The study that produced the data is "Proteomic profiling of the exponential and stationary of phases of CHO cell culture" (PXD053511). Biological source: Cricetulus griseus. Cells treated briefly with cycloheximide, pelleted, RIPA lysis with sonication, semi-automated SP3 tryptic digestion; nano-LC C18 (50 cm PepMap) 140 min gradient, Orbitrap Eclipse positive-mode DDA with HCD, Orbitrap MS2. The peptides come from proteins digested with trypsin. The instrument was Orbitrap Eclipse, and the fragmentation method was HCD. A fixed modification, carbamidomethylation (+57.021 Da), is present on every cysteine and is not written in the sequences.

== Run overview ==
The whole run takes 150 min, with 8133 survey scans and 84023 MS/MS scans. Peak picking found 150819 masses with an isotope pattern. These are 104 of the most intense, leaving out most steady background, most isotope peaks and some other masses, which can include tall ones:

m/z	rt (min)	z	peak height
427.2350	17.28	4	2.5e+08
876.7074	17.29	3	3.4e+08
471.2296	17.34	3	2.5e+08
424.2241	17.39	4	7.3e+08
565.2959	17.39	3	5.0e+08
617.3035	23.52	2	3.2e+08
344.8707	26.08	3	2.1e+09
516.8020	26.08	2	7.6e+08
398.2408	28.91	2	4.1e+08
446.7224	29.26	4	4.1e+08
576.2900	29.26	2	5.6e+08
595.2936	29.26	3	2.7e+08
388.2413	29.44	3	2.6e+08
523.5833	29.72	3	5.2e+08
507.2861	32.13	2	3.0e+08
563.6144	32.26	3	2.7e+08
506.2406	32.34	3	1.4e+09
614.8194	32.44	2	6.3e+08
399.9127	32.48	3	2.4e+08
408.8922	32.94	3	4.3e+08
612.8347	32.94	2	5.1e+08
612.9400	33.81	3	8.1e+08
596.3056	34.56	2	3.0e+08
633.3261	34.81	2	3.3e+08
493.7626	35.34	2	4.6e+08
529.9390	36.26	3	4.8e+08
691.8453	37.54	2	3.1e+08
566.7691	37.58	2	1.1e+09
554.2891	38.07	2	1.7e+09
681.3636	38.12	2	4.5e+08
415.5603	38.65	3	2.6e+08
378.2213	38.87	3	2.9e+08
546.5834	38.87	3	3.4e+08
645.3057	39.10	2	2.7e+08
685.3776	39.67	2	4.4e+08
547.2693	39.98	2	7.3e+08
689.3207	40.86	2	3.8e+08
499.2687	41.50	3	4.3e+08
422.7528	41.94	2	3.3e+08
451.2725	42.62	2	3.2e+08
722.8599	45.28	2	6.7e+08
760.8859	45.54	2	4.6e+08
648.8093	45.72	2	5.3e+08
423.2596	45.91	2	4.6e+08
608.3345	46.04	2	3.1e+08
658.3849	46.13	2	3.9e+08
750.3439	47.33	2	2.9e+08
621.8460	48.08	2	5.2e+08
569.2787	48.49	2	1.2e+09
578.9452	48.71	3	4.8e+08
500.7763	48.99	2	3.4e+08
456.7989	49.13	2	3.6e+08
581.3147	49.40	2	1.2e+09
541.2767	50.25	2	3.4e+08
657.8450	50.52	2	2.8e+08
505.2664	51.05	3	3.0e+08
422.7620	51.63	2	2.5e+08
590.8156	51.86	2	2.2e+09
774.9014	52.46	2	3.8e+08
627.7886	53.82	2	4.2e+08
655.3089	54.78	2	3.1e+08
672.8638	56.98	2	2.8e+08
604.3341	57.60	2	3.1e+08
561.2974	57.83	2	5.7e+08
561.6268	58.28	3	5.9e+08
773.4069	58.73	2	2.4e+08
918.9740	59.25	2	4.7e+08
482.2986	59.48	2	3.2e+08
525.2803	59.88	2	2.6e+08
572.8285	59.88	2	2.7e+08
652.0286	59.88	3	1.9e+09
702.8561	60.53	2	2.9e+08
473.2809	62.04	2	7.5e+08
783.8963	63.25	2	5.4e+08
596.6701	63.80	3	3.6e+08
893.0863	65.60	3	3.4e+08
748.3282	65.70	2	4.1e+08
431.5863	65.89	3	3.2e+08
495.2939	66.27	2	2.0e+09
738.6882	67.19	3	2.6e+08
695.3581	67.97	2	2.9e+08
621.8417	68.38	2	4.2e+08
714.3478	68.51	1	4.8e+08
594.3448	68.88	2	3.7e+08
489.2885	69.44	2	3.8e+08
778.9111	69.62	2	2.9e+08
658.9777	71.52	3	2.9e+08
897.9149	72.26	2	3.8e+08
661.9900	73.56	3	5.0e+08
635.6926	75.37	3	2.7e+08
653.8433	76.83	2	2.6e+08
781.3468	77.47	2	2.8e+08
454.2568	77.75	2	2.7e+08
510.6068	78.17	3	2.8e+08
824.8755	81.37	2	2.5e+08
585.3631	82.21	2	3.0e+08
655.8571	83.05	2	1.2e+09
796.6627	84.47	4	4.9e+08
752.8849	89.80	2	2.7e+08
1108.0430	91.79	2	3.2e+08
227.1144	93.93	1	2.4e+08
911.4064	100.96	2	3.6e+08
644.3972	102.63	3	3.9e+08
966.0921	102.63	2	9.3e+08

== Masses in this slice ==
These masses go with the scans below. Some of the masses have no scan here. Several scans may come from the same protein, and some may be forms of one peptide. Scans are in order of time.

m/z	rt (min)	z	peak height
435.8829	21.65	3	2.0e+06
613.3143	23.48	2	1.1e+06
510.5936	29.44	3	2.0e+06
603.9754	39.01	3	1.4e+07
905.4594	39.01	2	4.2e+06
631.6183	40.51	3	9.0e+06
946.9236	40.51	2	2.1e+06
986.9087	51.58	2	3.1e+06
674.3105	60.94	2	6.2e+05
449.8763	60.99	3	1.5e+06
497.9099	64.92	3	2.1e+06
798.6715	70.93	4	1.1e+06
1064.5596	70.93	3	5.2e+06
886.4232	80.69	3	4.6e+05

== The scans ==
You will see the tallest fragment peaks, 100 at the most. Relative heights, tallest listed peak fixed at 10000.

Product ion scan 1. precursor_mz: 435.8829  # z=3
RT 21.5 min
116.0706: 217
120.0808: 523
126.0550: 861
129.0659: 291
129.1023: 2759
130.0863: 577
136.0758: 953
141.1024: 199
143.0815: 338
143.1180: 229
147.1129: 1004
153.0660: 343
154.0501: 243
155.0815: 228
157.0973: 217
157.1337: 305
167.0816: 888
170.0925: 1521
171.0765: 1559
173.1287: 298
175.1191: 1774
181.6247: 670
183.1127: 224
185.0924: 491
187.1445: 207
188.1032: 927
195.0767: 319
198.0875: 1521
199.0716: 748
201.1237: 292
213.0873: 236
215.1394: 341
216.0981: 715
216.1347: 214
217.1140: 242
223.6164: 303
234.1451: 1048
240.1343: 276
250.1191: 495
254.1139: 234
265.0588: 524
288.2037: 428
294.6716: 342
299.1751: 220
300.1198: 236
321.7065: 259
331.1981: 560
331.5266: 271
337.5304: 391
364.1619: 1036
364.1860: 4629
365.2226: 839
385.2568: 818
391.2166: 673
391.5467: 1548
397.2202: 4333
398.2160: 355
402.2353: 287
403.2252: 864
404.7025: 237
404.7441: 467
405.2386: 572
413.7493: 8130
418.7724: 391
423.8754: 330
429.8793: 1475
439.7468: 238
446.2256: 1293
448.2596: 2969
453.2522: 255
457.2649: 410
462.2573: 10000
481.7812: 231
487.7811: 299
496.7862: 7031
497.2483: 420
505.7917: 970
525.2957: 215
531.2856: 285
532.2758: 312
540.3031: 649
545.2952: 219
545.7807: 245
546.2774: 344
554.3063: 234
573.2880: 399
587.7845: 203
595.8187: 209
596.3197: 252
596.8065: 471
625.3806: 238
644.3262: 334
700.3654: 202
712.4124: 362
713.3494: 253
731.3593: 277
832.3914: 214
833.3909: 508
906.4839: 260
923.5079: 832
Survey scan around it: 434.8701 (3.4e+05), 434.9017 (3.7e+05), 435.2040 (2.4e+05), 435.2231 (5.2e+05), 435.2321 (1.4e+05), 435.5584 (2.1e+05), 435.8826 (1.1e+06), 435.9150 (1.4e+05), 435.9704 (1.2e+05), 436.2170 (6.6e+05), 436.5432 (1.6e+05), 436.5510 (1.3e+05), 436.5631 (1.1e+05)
Peptide call: QSPS(+79.97)PSTRPIR
Chance of being right: 0.98
Source protein: Serine/arginine repetitive matrix protein 1 (Srrm1, A0A9J7FEP5)
Peak assignments: 175.1191 [y1 +R], 288.2037 [y2 +I], 385.2568 [y3 +P], 321.7065 [y5 2+ +TR], 365.2226 [y6 2+ +S], 413.7493 [y7 2+ +P], 497.2483 [y8 2+ +S(+79.97)], 545.7807 [y9 2+ +P], 364.1860 [y9 3+], 216.0981 [b2 +QS], 625.3806 [y5-NH3], 712.4124 [y6-NH3], 404.7441 [y7-H2O 2+], 405.2386 [y7-NH3 2+], 448.2596 [y8-H3PO4 2+], 496.7862 [y9-H3PO4 2+], 540.3031 [y10-H3PO4 2+], 198.0875 [b2-H2O], 199.0716 [b2-NH3], 188.1032 [a2], 403.2252 [parent-H3PO4 3+], 429.8793 [parent-H2O 3+]

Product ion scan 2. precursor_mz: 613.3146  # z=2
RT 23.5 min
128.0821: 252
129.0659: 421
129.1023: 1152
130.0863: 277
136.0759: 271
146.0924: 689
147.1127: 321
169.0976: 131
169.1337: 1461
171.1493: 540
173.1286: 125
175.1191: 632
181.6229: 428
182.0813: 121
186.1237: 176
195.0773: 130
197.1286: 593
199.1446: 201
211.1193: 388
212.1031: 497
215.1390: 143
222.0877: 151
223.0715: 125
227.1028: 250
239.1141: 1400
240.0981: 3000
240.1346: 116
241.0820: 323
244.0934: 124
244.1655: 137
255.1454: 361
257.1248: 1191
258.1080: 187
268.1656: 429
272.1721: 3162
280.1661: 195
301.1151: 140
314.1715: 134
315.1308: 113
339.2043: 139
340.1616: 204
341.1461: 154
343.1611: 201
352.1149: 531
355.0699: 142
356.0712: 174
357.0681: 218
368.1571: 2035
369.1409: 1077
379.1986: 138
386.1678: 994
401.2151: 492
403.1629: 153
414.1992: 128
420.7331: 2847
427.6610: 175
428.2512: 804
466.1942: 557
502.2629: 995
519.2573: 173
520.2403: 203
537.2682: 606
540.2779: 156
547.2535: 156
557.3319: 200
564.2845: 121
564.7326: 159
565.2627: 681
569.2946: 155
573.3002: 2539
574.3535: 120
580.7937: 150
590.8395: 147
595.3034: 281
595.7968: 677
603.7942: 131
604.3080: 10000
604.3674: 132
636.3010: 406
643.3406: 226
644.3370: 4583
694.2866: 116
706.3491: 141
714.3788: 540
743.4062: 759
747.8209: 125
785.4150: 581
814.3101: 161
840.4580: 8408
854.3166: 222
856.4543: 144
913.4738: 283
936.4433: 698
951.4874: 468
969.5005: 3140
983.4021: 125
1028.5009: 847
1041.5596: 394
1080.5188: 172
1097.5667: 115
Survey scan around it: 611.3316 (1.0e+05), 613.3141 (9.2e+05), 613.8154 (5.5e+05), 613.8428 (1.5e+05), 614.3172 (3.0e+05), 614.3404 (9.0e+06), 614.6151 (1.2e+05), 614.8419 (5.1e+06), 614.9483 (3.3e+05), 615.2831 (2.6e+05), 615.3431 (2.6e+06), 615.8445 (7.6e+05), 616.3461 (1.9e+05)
Peptide call: QQEPVAATEPR
Chance of being right: 0.99
Source protein: Serine/arginine repetitive matrix protein 1 (Srrm1, A0A9J7FEP5)
Peak assignments: 175.1191 [y1 +R], 272.1721 [y2 +P], 401.2151 [y3 +E], 502.2629 [y4 +T], 573.3002 [y5 +A], 644.3370 [y6 +A], 743.4062 [y7 +V], 840.4580 [y8 +P], 420.7331 [y8 2+], 969.5005 [y9 +E], 1097.5667 [y10 +Q], 257.1248 [b2 +QQ], 386.1678 [b3 +E], 255.1454 [y2-NH3], 951.4874 [y9-H2O], 540.2779 [y10-H2O 2+], 239.1141 [b2-H2O], 240.0981 [b2-NH3], 368.1571 [b3-H2O], 369.1409 [b3-NH3], 466.1942 [b4-NH3], 564.2845 [b5-H2O], 565.2627 [b5-NH3], 636.3010 [b6-NH3], 706.3491 [b7-H2O], 936.4433 [b9-H2O], 604.3080 [parent-H2O 2+], 169.1337 [PV-CO internal], 197.1286 [PV internal], 227.1028 [EP internal], 258.1080 [QE internal], 268.1656 [PVA internal], 339.2043 [PVAA internal], 569.2946 [PVAATE internal]

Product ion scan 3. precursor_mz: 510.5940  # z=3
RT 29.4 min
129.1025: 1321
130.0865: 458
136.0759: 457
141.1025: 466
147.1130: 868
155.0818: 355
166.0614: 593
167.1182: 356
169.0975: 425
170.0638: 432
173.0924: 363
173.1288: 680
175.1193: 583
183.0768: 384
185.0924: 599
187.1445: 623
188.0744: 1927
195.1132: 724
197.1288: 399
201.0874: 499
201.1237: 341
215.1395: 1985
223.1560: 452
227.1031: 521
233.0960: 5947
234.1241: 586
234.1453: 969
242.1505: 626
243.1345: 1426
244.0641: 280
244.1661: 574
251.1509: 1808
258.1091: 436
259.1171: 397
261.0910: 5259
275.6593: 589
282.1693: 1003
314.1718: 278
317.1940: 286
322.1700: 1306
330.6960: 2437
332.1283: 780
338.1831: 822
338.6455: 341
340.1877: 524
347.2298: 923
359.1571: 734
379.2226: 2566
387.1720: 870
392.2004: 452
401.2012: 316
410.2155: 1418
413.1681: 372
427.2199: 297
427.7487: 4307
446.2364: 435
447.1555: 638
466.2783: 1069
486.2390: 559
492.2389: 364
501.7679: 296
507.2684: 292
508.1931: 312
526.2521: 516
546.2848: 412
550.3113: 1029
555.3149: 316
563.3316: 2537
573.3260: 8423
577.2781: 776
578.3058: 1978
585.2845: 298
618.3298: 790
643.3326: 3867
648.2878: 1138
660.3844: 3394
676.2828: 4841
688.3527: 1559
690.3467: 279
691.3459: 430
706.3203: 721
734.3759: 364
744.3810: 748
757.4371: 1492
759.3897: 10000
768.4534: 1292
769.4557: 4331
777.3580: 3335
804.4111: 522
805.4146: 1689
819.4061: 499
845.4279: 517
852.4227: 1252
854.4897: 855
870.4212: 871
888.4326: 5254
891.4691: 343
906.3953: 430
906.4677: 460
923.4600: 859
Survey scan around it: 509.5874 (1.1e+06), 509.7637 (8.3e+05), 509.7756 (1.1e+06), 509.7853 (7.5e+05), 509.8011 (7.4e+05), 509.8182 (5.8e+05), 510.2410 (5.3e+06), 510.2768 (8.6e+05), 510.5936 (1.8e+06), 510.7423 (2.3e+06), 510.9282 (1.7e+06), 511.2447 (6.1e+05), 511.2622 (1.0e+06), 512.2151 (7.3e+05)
Peptide call: RS(+79.97)PSPAPPPPPPPR
Chance of being right: 0.50
Runners-up: RSPS(+79.97)PAPPPPPPPR (prob. 0.45)
Localization is not certain.
Source protein: Serine/arginine repetitive matrix protein 1 (Srrm1, A0A9J7FEP5)
Peak assignments for the leading candidate: 175.1193 [y1 +R], 466.2783 [y4 +PPP], 563.3316 [y5 +P], 282.1693 [y5 2+], 660.3844 [y6 +P], 330.6960 [y6 2+], 757.4371 [y7 +P], 379.2226 [y7 2+], 854.4897 [y8 +P], 427.7487 [y8 2+], 555.3149 [y11 2+ +SPA], 508.1931 [b4], 676.2828 [b6 +PA], 338.6455 [b6 2+], 387.1720 [b7 2+ +P], 410.2155 [b4-H3PO4], 507.2684 [b5-H3PO4], 578.3058 [b6-H3PO4], 338.1831 [b7-H3PO4 2+], 648.2878 [a6]

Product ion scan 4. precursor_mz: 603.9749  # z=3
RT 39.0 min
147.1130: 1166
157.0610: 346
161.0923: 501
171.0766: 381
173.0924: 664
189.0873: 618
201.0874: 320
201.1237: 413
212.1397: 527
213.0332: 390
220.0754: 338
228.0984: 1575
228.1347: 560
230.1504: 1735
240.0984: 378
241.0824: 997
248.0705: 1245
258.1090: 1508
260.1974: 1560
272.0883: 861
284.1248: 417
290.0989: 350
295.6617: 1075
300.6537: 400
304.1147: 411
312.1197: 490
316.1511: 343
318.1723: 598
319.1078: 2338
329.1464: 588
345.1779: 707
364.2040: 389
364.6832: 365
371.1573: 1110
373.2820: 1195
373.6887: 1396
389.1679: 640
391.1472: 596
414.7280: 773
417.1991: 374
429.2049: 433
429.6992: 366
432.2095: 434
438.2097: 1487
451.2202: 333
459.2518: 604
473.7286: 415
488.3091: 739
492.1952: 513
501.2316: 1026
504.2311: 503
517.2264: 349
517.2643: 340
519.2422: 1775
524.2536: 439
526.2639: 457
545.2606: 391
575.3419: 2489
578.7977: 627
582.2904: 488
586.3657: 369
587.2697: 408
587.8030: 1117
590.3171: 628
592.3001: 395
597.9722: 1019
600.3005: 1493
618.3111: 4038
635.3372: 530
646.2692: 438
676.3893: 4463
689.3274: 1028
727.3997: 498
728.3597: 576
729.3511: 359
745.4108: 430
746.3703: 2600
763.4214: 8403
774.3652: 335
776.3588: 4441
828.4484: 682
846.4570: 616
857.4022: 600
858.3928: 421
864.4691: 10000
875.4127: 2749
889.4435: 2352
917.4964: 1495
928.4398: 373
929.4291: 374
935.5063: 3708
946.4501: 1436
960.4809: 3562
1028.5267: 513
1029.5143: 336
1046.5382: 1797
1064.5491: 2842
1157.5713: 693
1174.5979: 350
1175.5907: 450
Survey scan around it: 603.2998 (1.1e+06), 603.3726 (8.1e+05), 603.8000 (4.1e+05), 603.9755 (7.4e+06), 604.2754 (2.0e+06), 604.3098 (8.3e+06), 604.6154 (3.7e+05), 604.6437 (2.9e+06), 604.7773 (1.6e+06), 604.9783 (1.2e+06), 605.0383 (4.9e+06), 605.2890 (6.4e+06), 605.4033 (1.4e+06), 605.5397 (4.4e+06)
Peptide call: TKDSSVQEATSTSDILK
Chance of being right: 0.99
Source protein: Serine/arginine repetitive matrix protein 1 (Srrm1, A0A9J7FEP5)
Peak assignments: 147.1130 [y1 +K], 260.1974 [y2 +L], 373.2820 [y3 +I], 488.3091 [y4 +D], 575.3419 [y5 +S], 676.3893 [y6 +T], 763.4214 [y7 +S], 864.4691 [y8 +T], 935.5063 [y9 +A], 1064.5491 [y10 +E], 230.1504 [b2 +TK], 345.1779 [b3 +D], 173.0924 [b3 2+], 432.2095 [b4 +S], 519.2422 [b5 +S], 618.3111 [b6 +V], 746.3703 [b7 +Q], 373.6887 [b7 2+], 875.4127 [b8 +E], 438.2097 [b8 2+], 946.4501 [b9 +A], 473.7286 [b9 2+], 524.2536 [b10 2+ +T], 745.4108 [y7-H2O], 846.4570 [y8-H2O], 917.4964 [y9-H2O], 459.2518 [y9-H2O 2+], 1046.5382 [y10-H2O], 1174.5979 [y11-H2O], 1175.5907 [y11-NH3], 587.8030 [y11-H2O 2+], 212.1397 [b2-H2O], 501.2316 [b5-H2O], 600.3005 [b6-H2O], 300.6537 [b6-H2O 2+], 728.3597 [b7-H2O], 364.6832 [b7-H2O 2+], 857.4022 [b8-H2O], 858.3928 [b8-NH3], 429.2049 [b8-H2O 2+], 429.6992 [b8-NH3 2+], 928.4398 [b9-H2O], 929.4291 [b9-NH3], 590.3171 [a6], 597.9722 [parent-H2O 3+], 161.0923 [TS-CO internal], 171.0766 [TS-H2O internal], 189.0873 [TS internal], 201.0874 [EA internal], 228.1347 [VQ internal], 240.0984 [QE-H2O internal], 258.1090 [QE internal], 272.0883 [DSS-H2O internal], 290.0989 [DSS internal], 304.1147 [TSD internal], 316.1511 [SDI internal], 329.1464 [QEA internal], 389.1679 [DSSV internal], 391.1472 [STSD internal], 417.1991 [TSDI internal]
Probable co-eluting peptide: SCAISYTSYR [z=2] - 248.0705 [b2], 319.1078 [b3], 526.2639 [y4], 689.3274 [y5], 776.3588 [y6], 889.4435 [y7], 960.4809 [y8]

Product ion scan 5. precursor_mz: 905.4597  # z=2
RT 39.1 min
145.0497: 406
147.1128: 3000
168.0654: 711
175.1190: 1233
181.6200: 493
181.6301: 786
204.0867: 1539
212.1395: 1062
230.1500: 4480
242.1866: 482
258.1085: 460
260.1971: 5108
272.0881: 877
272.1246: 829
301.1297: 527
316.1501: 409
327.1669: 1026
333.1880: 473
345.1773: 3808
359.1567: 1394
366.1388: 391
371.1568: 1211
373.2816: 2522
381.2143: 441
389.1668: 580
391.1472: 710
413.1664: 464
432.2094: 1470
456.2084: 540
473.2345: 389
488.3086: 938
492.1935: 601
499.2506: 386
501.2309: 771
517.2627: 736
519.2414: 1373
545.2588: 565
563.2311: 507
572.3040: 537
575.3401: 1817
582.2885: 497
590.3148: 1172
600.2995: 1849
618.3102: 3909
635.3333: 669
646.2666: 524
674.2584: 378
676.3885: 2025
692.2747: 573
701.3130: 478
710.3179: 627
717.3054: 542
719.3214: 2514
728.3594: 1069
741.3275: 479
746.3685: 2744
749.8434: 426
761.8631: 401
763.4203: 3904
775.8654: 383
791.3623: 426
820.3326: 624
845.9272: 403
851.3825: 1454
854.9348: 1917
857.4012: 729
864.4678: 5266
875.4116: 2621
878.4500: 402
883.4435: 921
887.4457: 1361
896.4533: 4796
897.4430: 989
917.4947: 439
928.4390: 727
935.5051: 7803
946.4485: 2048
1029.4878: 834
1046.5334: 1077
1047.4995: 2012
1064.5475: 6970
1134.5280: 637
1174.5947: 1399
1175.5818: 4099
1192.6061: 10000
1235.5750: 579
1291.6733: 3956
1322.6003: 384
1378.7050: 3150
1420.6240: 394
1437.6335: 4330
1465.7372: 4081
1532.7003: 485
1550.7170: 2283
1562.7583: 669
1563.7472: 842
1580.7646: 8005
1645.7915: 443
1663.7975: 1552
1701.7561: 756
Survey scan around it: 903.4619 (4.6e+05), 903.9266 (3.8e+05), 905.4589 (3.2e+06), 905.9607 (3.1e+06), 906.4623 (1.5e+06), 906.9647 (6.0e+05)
Same neutral mass as scan 4, at another charge and at about the same time. Recurring here: scan 4's y3, y4, y5, y6, y7, y8, y9 and y10.
Peptide call: TKDSSVQEATSTSDILK
Chance of being right: 0.99
Source protein: Serine/arginine repetitive matrix protein 1 (Srrm1, A0A9J7FEP5)
Peak assignments: 147.1128 [y1 +K], 260.1971 [y2 +L], 373.2816 [y3 +I], 488.3086 [y4 +D], 575.3401 [y5 +S], 676.3885 [y6 +T], 763.4203 [y7 +S], 864.4678 [y8 +T], 935.5051 [y9 +A], 1064.5475 [y10 +E], 1192.6061 [y11 +Q], 1291.6733 [y12 +V], 1378.7050 [y13 +S], 1465.7372 [y14 +S], 1580.7646 [y15 +D], 854.9348 [y16 2+ +K], 230.1500 [b2 +TK], 345.1773 [b3 +D], 432.2094 [b4 +S], 519.2414 [b5 +S], 618.3102 [b6 +V], 746.3685 [b7 +Q], 875.4116 [b8 +E], 946.4485 [b9 +A], 1047.4995 [b10 +T], 1134.5280 [b11 +S], 1235.5750 [b12 +T], 1322.6003 [b13 +S], 1437.6335 [b14 +D], 719.3214 [b14 2+], 1550.7170 [b15 +I], 775.8654 [b15 2+], 1663.7975 [b16 +L], 242.1866 [y2-H2O], 917.4947 [y9-H2O], 1046.5334 [y10-H2O], 1174.5947 [y11-H2O], 1175.5818 [y11-NH3], 1562.7583 [y15-H2O], 1563.7472 [y15-NH3], 845.9272 [y16-H2O 2+], 212.1395 [b2-H2O], 327.1669 [b3-H2O], 501.2309 [b5-H2O], 600.2995 [b6-H2O], 728.3594 [b7-H2O], 857.4012 [b8-H2O], 928.4390 [b9-H2O], 1029.4878 [b10-H2O], 710.3179 [b14-H2O 2+], 1532.7003 [b15-H2O], 1645.7915 [b16-H2O], 590.3148 [a6], 896.4533 [parent-H2O 2+], 258.1085 [QE internal], 316.1501 [SDI internal], 389.1668 [DSSV internal], 391.1472 [STSD internal]

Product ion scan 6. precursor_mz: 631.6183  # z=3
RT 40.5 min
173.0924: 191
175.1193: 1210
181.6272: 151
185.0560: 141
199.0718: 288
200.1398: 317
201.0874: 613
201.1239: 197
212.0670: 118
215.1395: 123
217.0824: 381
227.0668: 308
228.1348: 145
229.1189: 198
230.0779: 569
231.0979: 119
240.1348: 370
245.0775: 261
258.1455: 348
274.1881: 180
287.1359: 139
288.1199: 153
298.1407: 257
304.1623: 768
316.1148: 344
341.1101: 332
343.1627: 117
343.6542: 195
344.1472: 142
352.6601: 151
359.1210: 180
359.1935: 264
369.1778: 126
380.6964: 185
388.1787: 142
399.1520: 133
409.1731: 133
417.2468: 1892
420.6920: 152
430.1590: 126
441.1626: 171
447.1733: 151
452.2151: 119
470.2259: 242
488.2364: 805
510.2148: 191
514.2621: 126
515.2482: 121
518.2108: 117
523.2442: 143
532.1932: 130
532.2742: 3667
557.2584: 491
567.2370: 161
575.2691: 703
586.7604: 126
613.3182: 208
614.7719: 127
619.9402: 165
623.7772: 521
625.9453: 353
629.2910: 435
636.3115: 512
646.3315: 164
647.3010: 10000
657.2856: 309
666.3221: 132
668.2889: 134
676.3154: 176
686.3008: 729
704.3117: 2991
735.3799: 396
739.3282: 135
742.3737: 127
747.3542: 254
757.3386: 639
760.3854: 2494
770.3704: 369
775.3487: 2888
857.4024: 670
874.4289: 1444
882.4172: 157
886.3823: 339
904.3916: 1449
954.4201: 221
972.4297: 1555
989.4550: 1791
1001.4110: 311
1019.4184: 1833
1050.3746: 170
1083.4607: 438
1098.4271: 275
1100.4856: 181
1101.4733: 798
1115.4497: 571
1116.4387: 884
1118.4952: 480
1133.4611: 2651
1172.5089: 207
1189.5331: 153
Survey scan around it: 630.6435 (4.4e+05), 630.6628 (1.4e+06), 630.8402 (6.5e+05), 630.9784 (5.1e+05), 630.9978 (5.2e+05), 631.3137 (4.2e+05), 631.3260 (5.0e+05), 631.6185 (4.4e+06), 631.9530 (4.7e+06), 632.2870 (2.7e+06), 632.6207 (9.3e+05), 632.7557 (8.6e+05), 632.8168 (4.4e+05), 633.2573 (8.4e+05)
Peptide call: KETESEAEDNLDDLER
Chance of being right: 0.99
Source protein: Serine/arginine repetitive matrix protein 1 (Srrm1, A0A9J7FEP5)
Peak assignments: 175.1193 [y1 +R], 304.1623 [y2 +E], 417.2468 [y3 +L], 532.2742 [y4 +D], 647.3010 [y5 +D], 760.3854 [y6 +L], 380.6964 [y6 2+], 874.4289 [y7 +N], 989.4550 [y8 +D], 1118.4952 [y9 +E], 1189.5331 [y10 +A], 258.1455 [b2 +KE], 359.1935 [b3 +T], 488.2364 [b4 +E], 575.2691 [b5 +S], 704.3117 [b6 +E], 352.6601 [b6 2+], 775.3487 [b7 +A], 388.1787 [b7 2+], 904.3916 [b8 +E], 1019.4184 [b9 +D], 510.2148 [b9 2+], 1133.4611 [b10 +N], 567.2370 [b10 2+], 623.7772 [b11 2+ +L], 287.1359 [y2-NH3], 514.2621 [y4-H2O], 515.2482 [y4-NH3], 629.2910 [y5-H2O], 742.3737 [y6-H2O], 857.4024 [y7-NH3], 972.4297 [y8-NH3], 1100.4856 [y9-H2O], 1101.4733 [y9-NH3], 1172.5089 [y10-NH3], 586.7604 [y10-NH3 2+], 240.1348 [b2-H2O], 470.2259 [b4-H2O], 557.2584 [b5-H2O], 686.3008 [b6-H2O], 343.6542 [b6-H2O 2+], 344.1472 [b6-NH3 2+], 757.3386 [b7-H2O], 886.3823 [b8-H2O], 1001.4110 [b9-H2O], 1115.4497 [b10-H2O], 1116.4387 [b10-NH3], 614.7719 [b11-H2O 2+], 676.3154 [a6], 747.3542 [a7], 625.9453 [parent-NH3 3+], 173.0924 [EA-CO internal], 199.0718 [ES-H2O internal], 200.1398 [NL-CO internal], 201.0874 [EA internal], 201.1239 [LD-CO internal], 217.0824 [ES internal], 227.0668 [ED-H2O internal], 228.1348 [NL internal], 229.1189 [LD internal], 230.0779 [DN internal], 231.0979 [ET internal], 245.0775 [ED internal], 288.1199 [SEA internal], 316.1148 [AED internal], 341.1101 [EDN-H2O internal], 343.1627 [DNL internal], 359.1210 [EDN internal], 430.1590 [AEDN internal], 447.1733 [ETES internal]

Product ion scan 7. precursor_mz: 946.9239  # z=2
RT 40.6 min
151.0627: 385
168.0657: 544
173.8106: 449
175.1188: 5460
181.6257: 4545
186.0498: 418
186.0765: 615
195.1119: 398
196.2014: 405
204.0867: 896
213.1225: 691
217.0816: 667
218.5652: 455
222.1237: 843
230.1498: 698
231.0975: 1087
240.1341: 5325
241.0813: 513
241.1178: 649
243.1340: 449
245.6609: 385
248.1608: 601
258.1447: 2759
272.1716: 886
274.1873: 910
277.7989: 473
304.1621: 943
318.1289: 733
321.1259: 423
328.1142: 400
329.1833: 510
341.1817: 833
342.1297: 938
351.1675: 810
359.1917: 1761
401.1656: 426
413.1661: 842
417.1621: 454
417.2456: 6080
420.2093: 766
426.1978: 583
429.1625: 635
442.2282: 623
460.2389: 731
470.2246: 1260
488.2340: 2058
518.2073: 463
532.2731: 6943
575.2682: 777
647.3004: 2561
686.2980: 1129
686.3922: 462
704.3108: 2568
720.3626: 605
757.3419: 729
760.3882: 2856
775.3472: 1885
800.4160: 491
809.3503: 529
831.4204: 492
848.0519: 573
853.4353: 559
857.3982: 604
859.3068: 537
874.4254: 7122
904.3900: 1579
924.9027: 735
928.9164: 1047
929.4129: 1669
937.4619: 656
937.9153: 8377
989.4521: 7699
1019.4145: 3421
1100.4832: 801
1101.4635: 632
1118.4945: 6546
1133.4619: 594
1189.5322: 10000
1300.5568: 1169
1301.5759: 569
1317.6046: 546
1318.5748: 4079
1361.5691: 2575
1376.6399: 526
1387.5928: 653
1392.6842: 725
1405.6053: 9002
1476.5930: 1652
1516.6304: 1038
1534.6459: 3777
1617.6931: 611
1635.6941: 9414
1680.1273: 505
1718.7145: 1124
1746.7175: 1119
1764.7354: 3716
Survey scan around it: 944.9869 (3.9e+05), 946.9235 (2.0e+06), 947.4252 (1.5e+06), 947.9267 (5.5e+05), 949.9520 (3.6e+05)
Same neutral mass as scan 6, at another charge and at about the same time. Recurring here: scan 6's y3, y4, y5, y6, y7, y8, y9 and y10.
Peptide call: KETESEAEDNLDDLER
Chance of being right: 0.99
Source protein: Serine/arginine repetitive matrix protein 1 (Srrm1, A0A9J7FEP5)
Peak assignments: 175.1188 [y1 +R], 304.1621 [y2 +E], 417.2456 [y3 +L], 532.2731 [y4 +D], 647.3004 [y5 +D], 760.3882 [y6 +L], 874.4254 [y7 +N], 989.4521 [y8 +D], 1118.4945 [y9 +E], 1189.5322 [y10 +A], 1318.5748 [y11 +E], 1405.6053 [y12 +S], 1534.6459 [y13 +E], 1635.6941 [y14 +T], 1764.7354 [y15 +E], 258.1447 [b2 +KE], 359.1917 [b3 +T], 488.2340 [b4 +E], 575.2682 [b5 +S], 704.3108 [b6 +E], 775.3472 [b7 +A], 904.3900 [b8 +E], 1019.4145 [b9 +D], 1133.4619 [b10 +N], 1361.5691 [b12 +LD], 1476.5930 [b13 +D], 1718.7145 [b15 +LE], 857.3982 [y7-NH3], 1100.4832 [y9-H2O], 1101.4635 [y9-NH3], 1300.5568 [y11-H2O], 1387.5928 [y12-H2O], 1516.6304 [y13-H2O], 1617.6931 [y14-H2O], 809.3503 [y14-H2O 2+], 1746.7175 [y15-H2O], 240.1341 [b2-H2O], 241.1178 [b2-NH3], 341.1817 [b3-H2O], 470.2246 [b4-H2O], 686.2980 [b6-H2O], 757.3419 [b7-H2O], 230.1498 [a2], 460.2389 [a4], 937.9153 [parent-H2O 2+], 217.0816 [ES internal], 231.0975 [ET internal], 243.1340 [LE internal], 318.1289 [TES internal], 417.1621 [ESEA internal]

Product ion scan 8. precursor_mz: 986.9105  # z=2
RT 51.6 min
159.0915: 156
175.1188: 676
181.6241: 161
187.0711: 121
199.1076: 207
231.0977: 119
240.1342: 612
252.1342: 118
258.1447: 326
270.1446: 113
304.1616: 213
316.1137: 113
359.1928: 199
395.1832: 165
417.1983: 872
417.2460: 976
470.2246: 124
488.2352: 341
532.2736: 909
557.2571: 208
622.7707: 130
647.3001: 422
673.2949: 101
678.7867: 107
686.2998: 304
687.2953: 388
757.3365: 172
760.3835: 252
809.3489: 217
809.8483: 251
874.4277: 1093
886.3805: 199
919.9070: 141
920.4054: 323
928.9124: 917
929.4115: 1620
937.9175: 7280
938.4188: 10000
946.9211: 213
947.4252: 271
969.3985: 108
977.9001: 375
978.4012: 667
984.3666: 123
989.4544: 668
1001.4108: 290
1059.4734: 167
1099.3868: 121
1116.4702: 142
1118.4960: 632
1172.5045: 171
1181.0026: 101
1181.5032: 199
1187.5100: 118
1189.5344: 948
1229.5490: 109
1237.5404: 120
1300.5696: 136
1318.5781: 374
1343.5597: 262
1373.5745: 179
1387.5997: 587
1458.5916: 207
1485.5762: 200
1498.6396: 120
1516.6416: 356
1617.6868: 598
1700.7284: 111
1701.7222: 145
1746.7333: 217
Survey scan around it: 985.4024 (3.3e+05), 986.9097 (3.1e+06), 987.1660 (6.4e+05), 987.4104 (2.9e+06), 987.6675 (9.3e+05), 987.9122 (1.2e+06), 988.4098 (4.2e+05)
Against scan 7, the neutral mass is about 79.97 Da heavier. Shared peaks include scan 7's y4, y5, y6, y7, y8, y9, y10 and y11. Moved by the same mass: scan 7's b9 to 1099.3868, y12 to 1485.5762.
Peptide call: KETES(+79.97)EAEDNLDDLER
Chance of being right: 0.99
Source protein: Serine/arginine repetitive matrix protein 1 (Srrm1, A0A9J7FEP5)
Peak assignments: 175.1188 [y1 +R], 304.1616 [y2 +E], 417.2460 [y3 +L], 532.2736 [y4 +D], 647.3001 [y5 +D], 760.3835 [y6 +L], 874.4277 [y7 +N], 989.4544 [y8 +D], 1118.4960 [y9 +E], 1189.5344 [y10 +A], 1318.5781 [y11 +E], 1485.5762 [y12 +S(+79.97)], 258.1447 [b2 +KE], 359.1928 [b3 +T], 488.2352 [b4 +E], 1099.3868 [b9], 1172.5045 [y10-NH3], 1300.5696 [y11-H2O], 1387.5997 [y12-H3PO4], 1516.6416 [y13-H3PO4], 1617.6868 [y14-H3PO4], 809.3489 [y14-H3PO4 2+], 1746.7333 [y15-H3PO4], 240.1342 [b2-H2O], 470.2246 [b4-H2O], 557.2571 [b5-H3PO4], 686.2998 [b6-H3PO4], 757.3365 [b7-H3PO4], 886.3805 [b8-H3PO4], 1001.4108 [b9-H3PO4], 1343.5597 [b12-H3PO4], 1458.5916 [b13-H3PO4], 1700.7284 [b15-H3PO4], 937.9175 [parent-H3PO4 2+], 977.9001 [parent-H2O 2+], 978.4012 [parent-NH3 2+], 231.0977 [ET internal], 316.1137 [AED internal], 809.8483 [y14-H3PO4 2+ M+1], 938.4188 [parent-H3PO4 2+ M+1], 1701.7222 [b15-H3PO4 M+1]

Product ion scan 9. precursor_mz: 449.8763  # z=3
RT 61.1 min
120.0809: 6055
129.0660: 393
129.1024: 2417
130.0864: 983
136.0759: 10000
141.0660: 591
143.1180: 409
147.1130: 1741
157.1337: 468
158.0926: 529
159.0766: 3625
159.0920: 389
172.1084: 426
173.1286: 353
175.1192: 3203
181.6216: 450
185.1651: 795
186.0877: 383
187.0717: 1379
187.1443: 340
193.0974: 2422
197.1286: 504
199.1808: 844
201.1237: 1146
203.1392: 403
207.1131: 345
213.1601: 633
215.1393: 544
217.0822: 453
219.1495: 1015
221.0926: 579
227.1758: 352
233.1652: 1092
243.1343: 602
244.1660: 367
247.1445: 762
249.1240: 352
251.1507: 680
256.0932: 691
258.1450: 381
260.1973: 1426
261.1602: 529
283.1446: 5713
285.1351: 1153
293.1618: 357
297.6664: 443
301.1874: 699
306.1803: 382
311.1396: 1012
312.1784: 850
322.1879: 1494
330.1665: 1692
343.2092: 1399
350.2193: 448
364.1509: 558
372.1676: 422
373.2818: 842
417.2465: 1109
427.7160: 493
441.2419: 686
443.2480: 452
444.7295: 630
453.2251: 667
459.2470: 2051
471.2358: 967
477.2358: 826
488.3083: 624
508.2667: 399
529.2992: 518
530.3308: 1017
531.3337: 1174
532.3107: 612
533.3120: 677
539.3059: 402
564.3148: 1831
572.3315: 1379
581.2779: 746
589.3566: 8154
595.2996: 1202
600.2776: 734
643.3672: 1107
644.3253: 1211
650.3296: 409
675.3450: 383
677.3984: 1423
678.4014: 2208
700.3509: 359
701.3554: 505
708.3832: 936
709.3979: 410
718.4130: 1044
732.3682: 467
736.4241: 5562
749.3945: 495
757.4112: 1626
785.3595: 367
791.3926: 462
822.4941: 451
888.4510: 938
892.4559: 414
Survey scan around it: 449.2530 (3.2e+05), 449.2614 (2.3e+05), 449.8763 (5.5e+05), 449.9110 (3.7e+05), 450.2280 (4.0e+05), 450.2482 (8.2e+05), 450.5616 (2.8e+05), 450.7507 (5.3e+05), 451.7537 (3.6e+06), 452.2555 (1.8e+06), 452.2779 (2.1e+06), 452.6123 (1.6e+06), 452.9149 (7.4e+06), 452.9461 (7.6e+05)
Peptide call: DAGSEMNALFHR
Chance of being right: 0.99
Source protein: Serine/arginine repetitive matrix protein 1 (Srrm1, A0A9J7FEP5)
Peak assignments: 175.1192 [y1 +R], 312.1784 [y2 +H], 459.2470 [y3 +F], 572.3315 [y4 +L], 643.3672 [y5 +A], 322.1879 [y5 2+], 757.4112 [y6 +N], 888.4510 [y7 +M], 444.7295 [y7 2+], 581.2779 [y10 2+ +GSE], 187.0717 [b2 +DA], 158.0926 [y1-NH3], 159.0766 [a2], 120.0809 [imm. F]

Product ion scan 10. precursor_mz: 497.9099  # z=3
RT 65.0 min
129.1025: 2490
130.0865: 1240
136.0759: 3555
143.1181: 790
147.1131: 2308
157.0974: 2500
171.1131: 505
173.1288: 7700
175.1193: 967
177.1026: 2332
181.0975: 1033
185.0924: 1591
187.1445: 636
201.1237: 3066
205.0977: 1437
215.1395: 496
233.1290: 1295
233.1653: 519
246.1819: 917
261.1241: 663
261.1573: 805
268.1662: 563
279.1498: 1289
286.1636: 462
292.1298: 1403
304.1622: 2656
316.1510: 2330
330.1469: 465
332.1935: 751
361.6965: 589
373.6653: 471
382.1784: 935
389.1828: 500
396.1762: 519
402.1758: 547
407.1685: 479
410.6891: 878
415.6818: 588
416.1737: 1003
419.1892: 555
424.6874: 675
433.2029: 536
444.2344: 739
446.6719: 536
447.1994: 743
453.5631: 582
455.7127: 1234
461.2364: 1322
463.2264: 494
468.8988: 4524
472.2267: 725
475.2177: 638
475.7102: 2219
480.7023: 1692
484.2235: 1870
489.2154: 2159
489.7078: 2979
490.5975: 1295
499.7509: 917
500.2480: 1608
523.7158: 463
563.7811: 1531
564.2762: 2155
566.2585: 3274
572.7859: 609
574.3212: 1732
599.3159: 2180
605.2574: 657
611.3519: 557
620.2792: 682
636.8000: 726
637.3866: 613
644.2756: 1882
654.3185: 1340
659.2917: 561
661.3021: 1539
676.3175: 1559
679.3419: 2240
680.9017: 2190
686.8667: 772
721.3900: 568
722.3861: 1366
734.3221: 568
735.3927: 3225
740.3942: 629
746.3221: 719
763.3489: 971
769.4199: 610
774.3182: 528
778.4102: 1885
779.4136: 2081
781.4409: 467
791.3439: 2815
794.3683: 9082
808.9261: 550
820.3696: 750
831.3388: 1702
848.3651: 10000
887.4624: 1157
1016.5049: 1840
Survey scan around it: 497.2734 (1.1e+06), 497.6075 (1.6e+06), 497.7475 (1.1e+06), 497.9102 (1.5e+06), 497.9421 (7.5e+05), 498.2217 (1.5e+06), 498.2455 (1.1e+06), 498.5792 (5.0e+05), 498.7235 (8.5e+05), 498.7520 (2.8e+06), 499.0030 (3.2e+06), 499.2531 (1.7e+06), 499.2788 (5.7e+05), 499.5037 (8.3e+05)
Peptide call: SPYQEFT(+27.99)DHLVK
Chance of being right: 0.90
Source protein: Small ribosomal subunit protein uS5 (Rps2, G3HBP8)
Peak assignments: 147.1131 [y1 +K], 246.1819 [y2 +V], 611.3519 [y5 +DHL], 740.3942 [y6 +T(+27.99)], 887.4624 [y7 +F], 444.2344 [y7 2+], 1016.5049 [y8 +E], 572.7859 [y9 2+ +Q], 654.3185 [y10 2+ +Y], 468.8988 [y11 3+ +P], 185.0924 [b2 +SP], 605.2574 [b5 +YQE], 129.1025 [y1-H2O], 130.0865 [y1-NH3], 722.3861 [y6-H2O], 361.6965 [y6-H2O 2+], 499.7509 [y8-H2O 2+], 500.2480 [y8-NH3 2+], 563.7811 [y9-H2O 2+], 564.2762 [y9-NH3 2+], 330.1469 [b3-H2O], 734.3221 [b6-H2O], 157.0974 [a2], 136.0759 [imm. Y]

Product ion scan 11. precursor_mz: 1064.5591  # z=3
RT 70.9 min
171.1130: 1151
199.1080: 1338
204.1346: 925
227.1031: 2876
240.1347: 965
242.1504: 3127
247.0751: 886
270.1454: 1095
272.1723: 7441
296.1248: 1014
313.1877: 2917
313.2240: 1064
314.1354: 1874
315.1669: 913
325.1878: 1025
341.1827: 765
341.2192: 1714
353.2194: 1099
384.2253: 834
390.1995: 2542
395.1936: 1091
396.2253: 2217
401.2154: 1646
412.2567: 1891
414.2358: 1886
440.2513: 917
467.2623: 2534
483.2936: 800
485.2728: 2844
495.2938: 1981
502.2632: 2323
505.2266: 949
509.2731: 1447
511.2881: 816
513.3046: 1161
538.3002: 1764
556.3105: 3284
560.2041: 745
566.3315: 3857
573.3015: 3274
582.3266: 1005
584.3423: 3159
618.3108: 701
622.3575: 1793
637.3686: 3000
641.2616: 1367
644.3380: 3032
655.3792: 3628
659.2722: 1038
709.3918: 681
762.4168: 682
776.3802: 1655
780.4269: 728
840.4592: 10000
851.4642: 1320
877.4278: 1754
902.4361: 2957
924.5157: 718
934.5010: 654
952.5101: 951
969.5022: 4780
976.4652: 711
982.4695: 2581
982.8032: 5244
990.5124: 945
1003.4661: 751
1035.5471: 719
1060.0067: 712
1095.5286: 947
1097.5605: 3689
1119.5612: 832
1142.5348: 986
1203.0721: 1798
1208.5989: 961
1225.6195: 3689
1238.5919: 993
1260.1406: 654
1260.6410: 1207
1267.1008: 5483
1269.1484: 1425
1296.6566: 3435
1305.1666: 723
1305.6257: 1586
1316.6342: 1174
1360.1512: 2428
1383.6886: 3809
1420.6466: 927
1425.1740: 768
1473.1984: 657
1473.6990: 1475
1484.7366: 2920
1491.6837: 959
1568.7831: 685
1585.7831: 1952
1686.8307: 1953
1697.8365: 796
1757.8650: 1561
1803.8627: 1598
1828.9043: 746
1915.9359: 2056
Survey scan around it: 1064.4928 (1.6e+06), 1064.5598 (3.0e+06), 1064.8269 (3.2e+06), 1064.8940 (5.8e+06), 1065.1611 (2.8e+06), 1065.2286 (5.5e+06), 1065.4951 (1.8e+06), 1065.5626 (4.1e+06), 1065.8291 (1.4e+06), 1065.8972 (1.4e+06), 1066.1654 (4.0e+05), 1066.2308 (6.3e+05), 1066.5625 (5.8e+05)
Against scan 2, the neutral mass is about 1966.04 Da heavier. Shared peaks include scan 2's y2, y3, y4, y5, y6, y8, y9 and y10.
Peptide call: AVAVATAAPATPAAISAATTTSAQQEPVAATEPR
Chance of being right: 0.99
Source protein: Serine/arginine repetitive matrix protein 1 (Srrm1, A0A9J7FEP5)
Peak assignments: 272.1723 [y2 +PR], 401.2154 [y3 +E], 502.2632 [y4 +T], 573.3015 [y5 +A], 644.3380 [y6 +A], 840.4592 [y8 +PV], 969.5022 [y9 +E], 1097.5605 [y10 +Q], 1225.6195 [y11 +Q], 1296.6566 [y12 +A], 1383.6886 [y13 +S], 1484.7366 [y14 +T], 1585.7831 [y15 +T], 1686.8307 [y16 +T], 1757.8650 [y17 +A], 1828.9043 [y18 +A], 1915.9359 [y19 +S], 1269.1484 [y26 2+], 171.1130 [b2 +AV], 242.1504 [b3 +A], 341.2192 [b4 +V], 412.2567 [b5 +A], 513.3046 [b6 +T], 584.3423 [b7 +A], 655.3792 [b8 +A], 924.5157 [b11 +PAT], 1208.5989 [y11-NH3], 1260.1406 [y26-H2O 2+], 1260.6410 [y26-NH3 2+], 495.2938 [b6-H2O], 566.3315 [b7-H2O], 637.3686 [b8-H2O], 313.2240 [a4], 199.1080 [TP internal], 227.1031 [EP internal], 240.1347 [AAP internal], 270.1454 [PAT internal], 315.1669 [ATAA internal], 341.1827 [TAAP internal], 353.2194 [PAAI internal], 440.2513 [PAAIS internal], 509.2731 [PATPAA internal], 511.2881 [PAAISA internal]
Probable co-eluting peptide: MDPESVGASQALSDPSKADGEELTGTLDGEGK [z=3] - 204.1346 [y2], 247.0751 [b2], 390.1995 [y4], 505.2266 [y5], 560.2041 [b5], 618.3108 [y6], 659.2722 [b6], 776.3802 [y8], 877.4278 [y9], 990.5124 [y10], 1119.5612 [y11], 1305.6257 [y13], 1420.6466 [y14], 1491.6837 [y15], 1803.8627 [y18]

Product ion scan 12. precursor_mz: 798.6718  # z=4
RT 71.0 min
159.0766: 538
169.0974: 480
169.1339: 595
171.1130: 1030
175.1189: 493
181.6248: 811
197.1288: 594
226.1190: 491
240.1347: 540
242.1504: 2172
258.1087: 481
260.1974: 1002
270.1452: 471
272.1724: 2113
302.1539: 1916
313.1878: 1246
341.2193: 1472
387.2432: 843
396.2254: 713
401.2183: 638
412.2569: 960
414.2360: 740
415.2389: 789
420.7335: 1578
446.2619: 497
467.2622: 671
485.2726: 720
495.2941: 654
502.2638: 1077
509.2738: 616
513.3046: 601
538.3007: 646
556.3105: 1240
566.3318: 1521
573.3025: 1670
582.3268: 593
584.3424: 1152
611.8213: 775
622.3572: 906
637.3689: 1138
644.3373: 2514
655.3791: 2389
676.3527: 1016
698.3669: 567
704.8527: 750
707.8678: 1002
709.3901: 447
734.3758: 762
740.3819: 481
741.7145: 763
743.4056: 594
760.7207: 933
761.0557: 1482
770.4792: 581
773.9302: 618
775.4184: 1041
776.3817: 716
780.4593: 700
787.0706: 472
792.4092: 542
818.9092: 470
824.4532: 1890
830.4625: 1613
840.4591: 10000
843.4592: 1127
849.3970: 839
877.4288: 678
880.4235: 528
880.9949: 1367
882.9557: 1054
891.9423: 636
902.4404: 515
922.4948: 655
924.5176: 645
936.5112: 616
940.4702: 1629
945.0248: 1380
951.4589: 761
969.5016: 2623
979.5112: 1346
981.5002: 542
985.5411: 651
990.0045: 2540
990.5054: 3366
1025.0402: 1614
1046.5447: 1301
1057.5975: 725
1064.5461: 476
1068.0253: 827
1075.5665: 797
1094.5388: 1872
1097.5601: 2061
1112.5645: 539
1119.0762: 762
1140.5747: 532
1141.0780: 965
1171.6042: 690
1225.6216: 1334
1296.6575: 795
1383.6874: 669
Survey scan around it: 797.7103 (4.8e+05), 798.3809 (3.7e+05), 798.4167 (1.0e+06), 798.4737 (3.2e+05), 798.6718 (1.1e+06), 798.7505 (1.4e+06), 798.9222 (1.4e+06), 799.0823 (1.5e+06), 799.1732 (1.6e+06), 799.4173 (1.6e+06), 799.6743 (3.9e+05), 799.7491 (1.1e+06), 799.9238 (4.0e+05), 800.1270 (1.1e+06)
Same neutral mass as scan 11, at another charge and at about the same time. The peaks in common include that scan's y5, y6, y8, y9, y10, y11, y12 and y13.
Peptide call: AVAVATAAPATPAAISAATTTSAQQEPVAATEPR
Chance of being right: 0.99
Source protein: Serine/arginine repetitive matrix protein 1 (Srrm1, A0A9J7FEP5)
Peak assignments: 175.1189 [y1 +R], 272.1724 [y2 +P], 401.2183 [y3 +E], 502.2638 [y4 +T], 573.3025 [y5 +A], 644.3373 [y6 +A], 743.4056 [y7 +V], 840.4591 [y8 +P], 420.7335 [y8 2+], 969.5016 [y9 +E], 1097.5601 [y10 +Q], 1225.6216 [y11 +Q], 1296.6575 [y12 +A], 1383.6874 [y13 +S], 171.1130 [b2 +AV], 242.1504 [b3 +A], 341.2193 [b4 +V], 412.2569 [b5 +A], 513.3046 [b6 +T], 584.3424 [b7 +A], 655.3791 [b8 +A], 924.5176 [b11 +PAT], 495.2941 [b6-H2O], 566.3318 [b7-H2O], 637.3689 [b8-H2O], 240.1347 [AAP internal], 270.1452 [PAT internal], 509.2738 [PATPAA internal]
Probable co-eluting peptide: LGMIVDKIDADKDGFVTEGELK [z=3] - 260.1974 [y2], 302.1539 [b3], 415.2389 [b4], 446.2619 [y4], 676.3527 [y6], 775.4184 [y7], 922.4948 [y8], 979.5112 [y9], 985.5411 [b9], 1094.5388 [y10], 1171.6042 [b11]

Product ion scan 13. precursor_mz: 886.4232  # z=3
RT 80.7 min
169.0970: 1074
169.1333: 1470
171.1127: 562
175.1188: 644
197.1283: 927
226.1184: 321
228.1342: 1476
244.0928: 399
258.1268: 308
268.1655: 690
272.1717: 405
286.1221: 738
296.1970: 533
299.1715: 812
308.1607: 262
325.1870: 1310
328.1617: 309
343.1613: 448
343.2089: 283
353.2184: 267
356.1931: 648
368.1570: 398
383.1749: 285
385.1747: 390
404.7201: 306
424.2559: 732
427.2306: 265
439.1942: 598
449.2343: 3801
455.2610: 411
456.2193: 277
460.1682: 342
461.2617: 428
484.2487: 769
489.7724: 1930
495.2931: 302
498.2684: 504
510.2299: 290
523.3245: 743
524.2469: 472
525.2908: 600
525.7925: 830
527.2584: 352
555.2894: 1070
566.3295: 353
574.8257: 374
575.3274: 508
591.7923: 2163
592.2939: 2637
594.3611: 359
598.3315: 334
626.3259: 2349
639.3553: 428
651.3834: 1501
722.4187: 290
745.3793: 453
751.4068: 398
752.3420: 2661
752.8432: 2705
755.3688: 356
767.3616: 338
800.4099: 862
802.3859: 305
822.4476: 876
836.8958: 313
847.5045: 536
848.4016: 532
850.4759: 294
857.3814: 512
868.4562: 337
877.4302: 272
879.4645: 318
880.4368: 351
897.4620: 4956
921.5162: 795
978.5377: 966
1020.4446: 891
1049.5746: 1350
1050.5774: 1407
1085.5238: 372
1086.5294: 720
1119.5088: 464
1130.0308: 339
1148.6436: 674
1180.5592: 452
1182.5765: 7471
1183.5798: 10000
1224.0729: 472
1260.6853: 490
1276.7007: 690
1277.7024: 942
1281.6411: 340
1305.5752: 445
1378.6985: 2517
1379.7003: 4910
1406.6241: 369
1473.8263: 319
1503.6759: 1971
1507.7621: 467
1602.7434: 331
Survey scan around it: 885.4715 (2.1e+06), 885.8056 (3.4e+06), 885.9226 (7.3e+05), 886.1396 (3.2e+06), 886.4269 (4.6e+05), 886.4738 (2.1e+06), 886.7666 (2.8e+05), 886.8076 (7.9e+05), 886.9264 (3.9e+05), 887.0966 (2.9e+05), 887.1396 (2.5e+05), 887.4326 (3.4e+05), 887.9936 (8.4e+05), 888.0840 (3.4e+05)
Peptide call: no reliable match
A peptide near this m/z would explain some peaks: AVQGGAAAPVVGAVQPVPGMPPMTQAPR [z=3] - 171.1127 [b2], 175.1188 [y1], 272.1717 [y2], 299.1715 [b3], 343.2089 [y3], 356.1931 [b4], 484.2487 [b6], 555.2894 [b7], 626.3259 [b8], 800.4099 [y7], 822.4476 [b10], 897.4620 [y8], 921.5162 [b11], 978.5377 [b12], 1049.5746 [b13], 1085.5238 [y10], 1148.6436 [b14], 1182.5765 [y11], 1276.7007 [b15], 1281.6411 [y12], 1378.6985 [y13]

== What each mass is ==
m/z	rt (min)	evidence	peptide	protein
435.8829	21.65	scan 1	QSPS(+79.97)PSTRPIR	Srrm1
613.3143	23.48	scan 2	QQEPVAATEPR	Srrm1
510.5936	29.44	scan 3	RS(+79.97)PSPAPPPPPPPR (site uncertain)	Srrm1
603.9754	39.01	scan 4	TKDSSVQEATSTSDILK	Srrm1
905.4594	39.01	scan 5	TKDSSVQEATSTSDILK	Srrm1
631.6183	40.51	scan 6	KETESEAEDNLDDLER	Srrm1
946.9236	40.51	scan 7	KETESEAEDNLDDLER	Srrm1
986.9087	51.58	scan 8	KETES(+79.97)EAEDNLDDLER	Srrm1
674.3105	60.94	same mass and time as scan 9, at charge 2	DAGSEMNALFHR	Srrm1
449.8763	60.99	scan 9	DAGSEMNALFHR	Srrm1
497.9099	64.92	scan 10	SPYQEFT(+27.99)DHLVK	Rps2
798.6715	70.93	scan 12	AVAVATAAPATPAAISAATTTSAQQEPVAATEPR	Srrm1
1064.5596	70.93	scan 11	AVAVATAAPATPAAISAATTTSAQQEPVAATEPR	Srrm1
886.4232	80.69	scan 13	unknown	-

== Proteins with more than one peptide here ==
- Scans 1, 2, 3, 4, 5, 6, 7, 8, 9, 11 and 12: 7 peptides of Serine/arginine repetitive matrix protein 1 (Srrm1, A0A9J7FEP5). These scans cover residues 230-246, 346-357, 583-596, 739-749 and 863-912 of its 931 residues.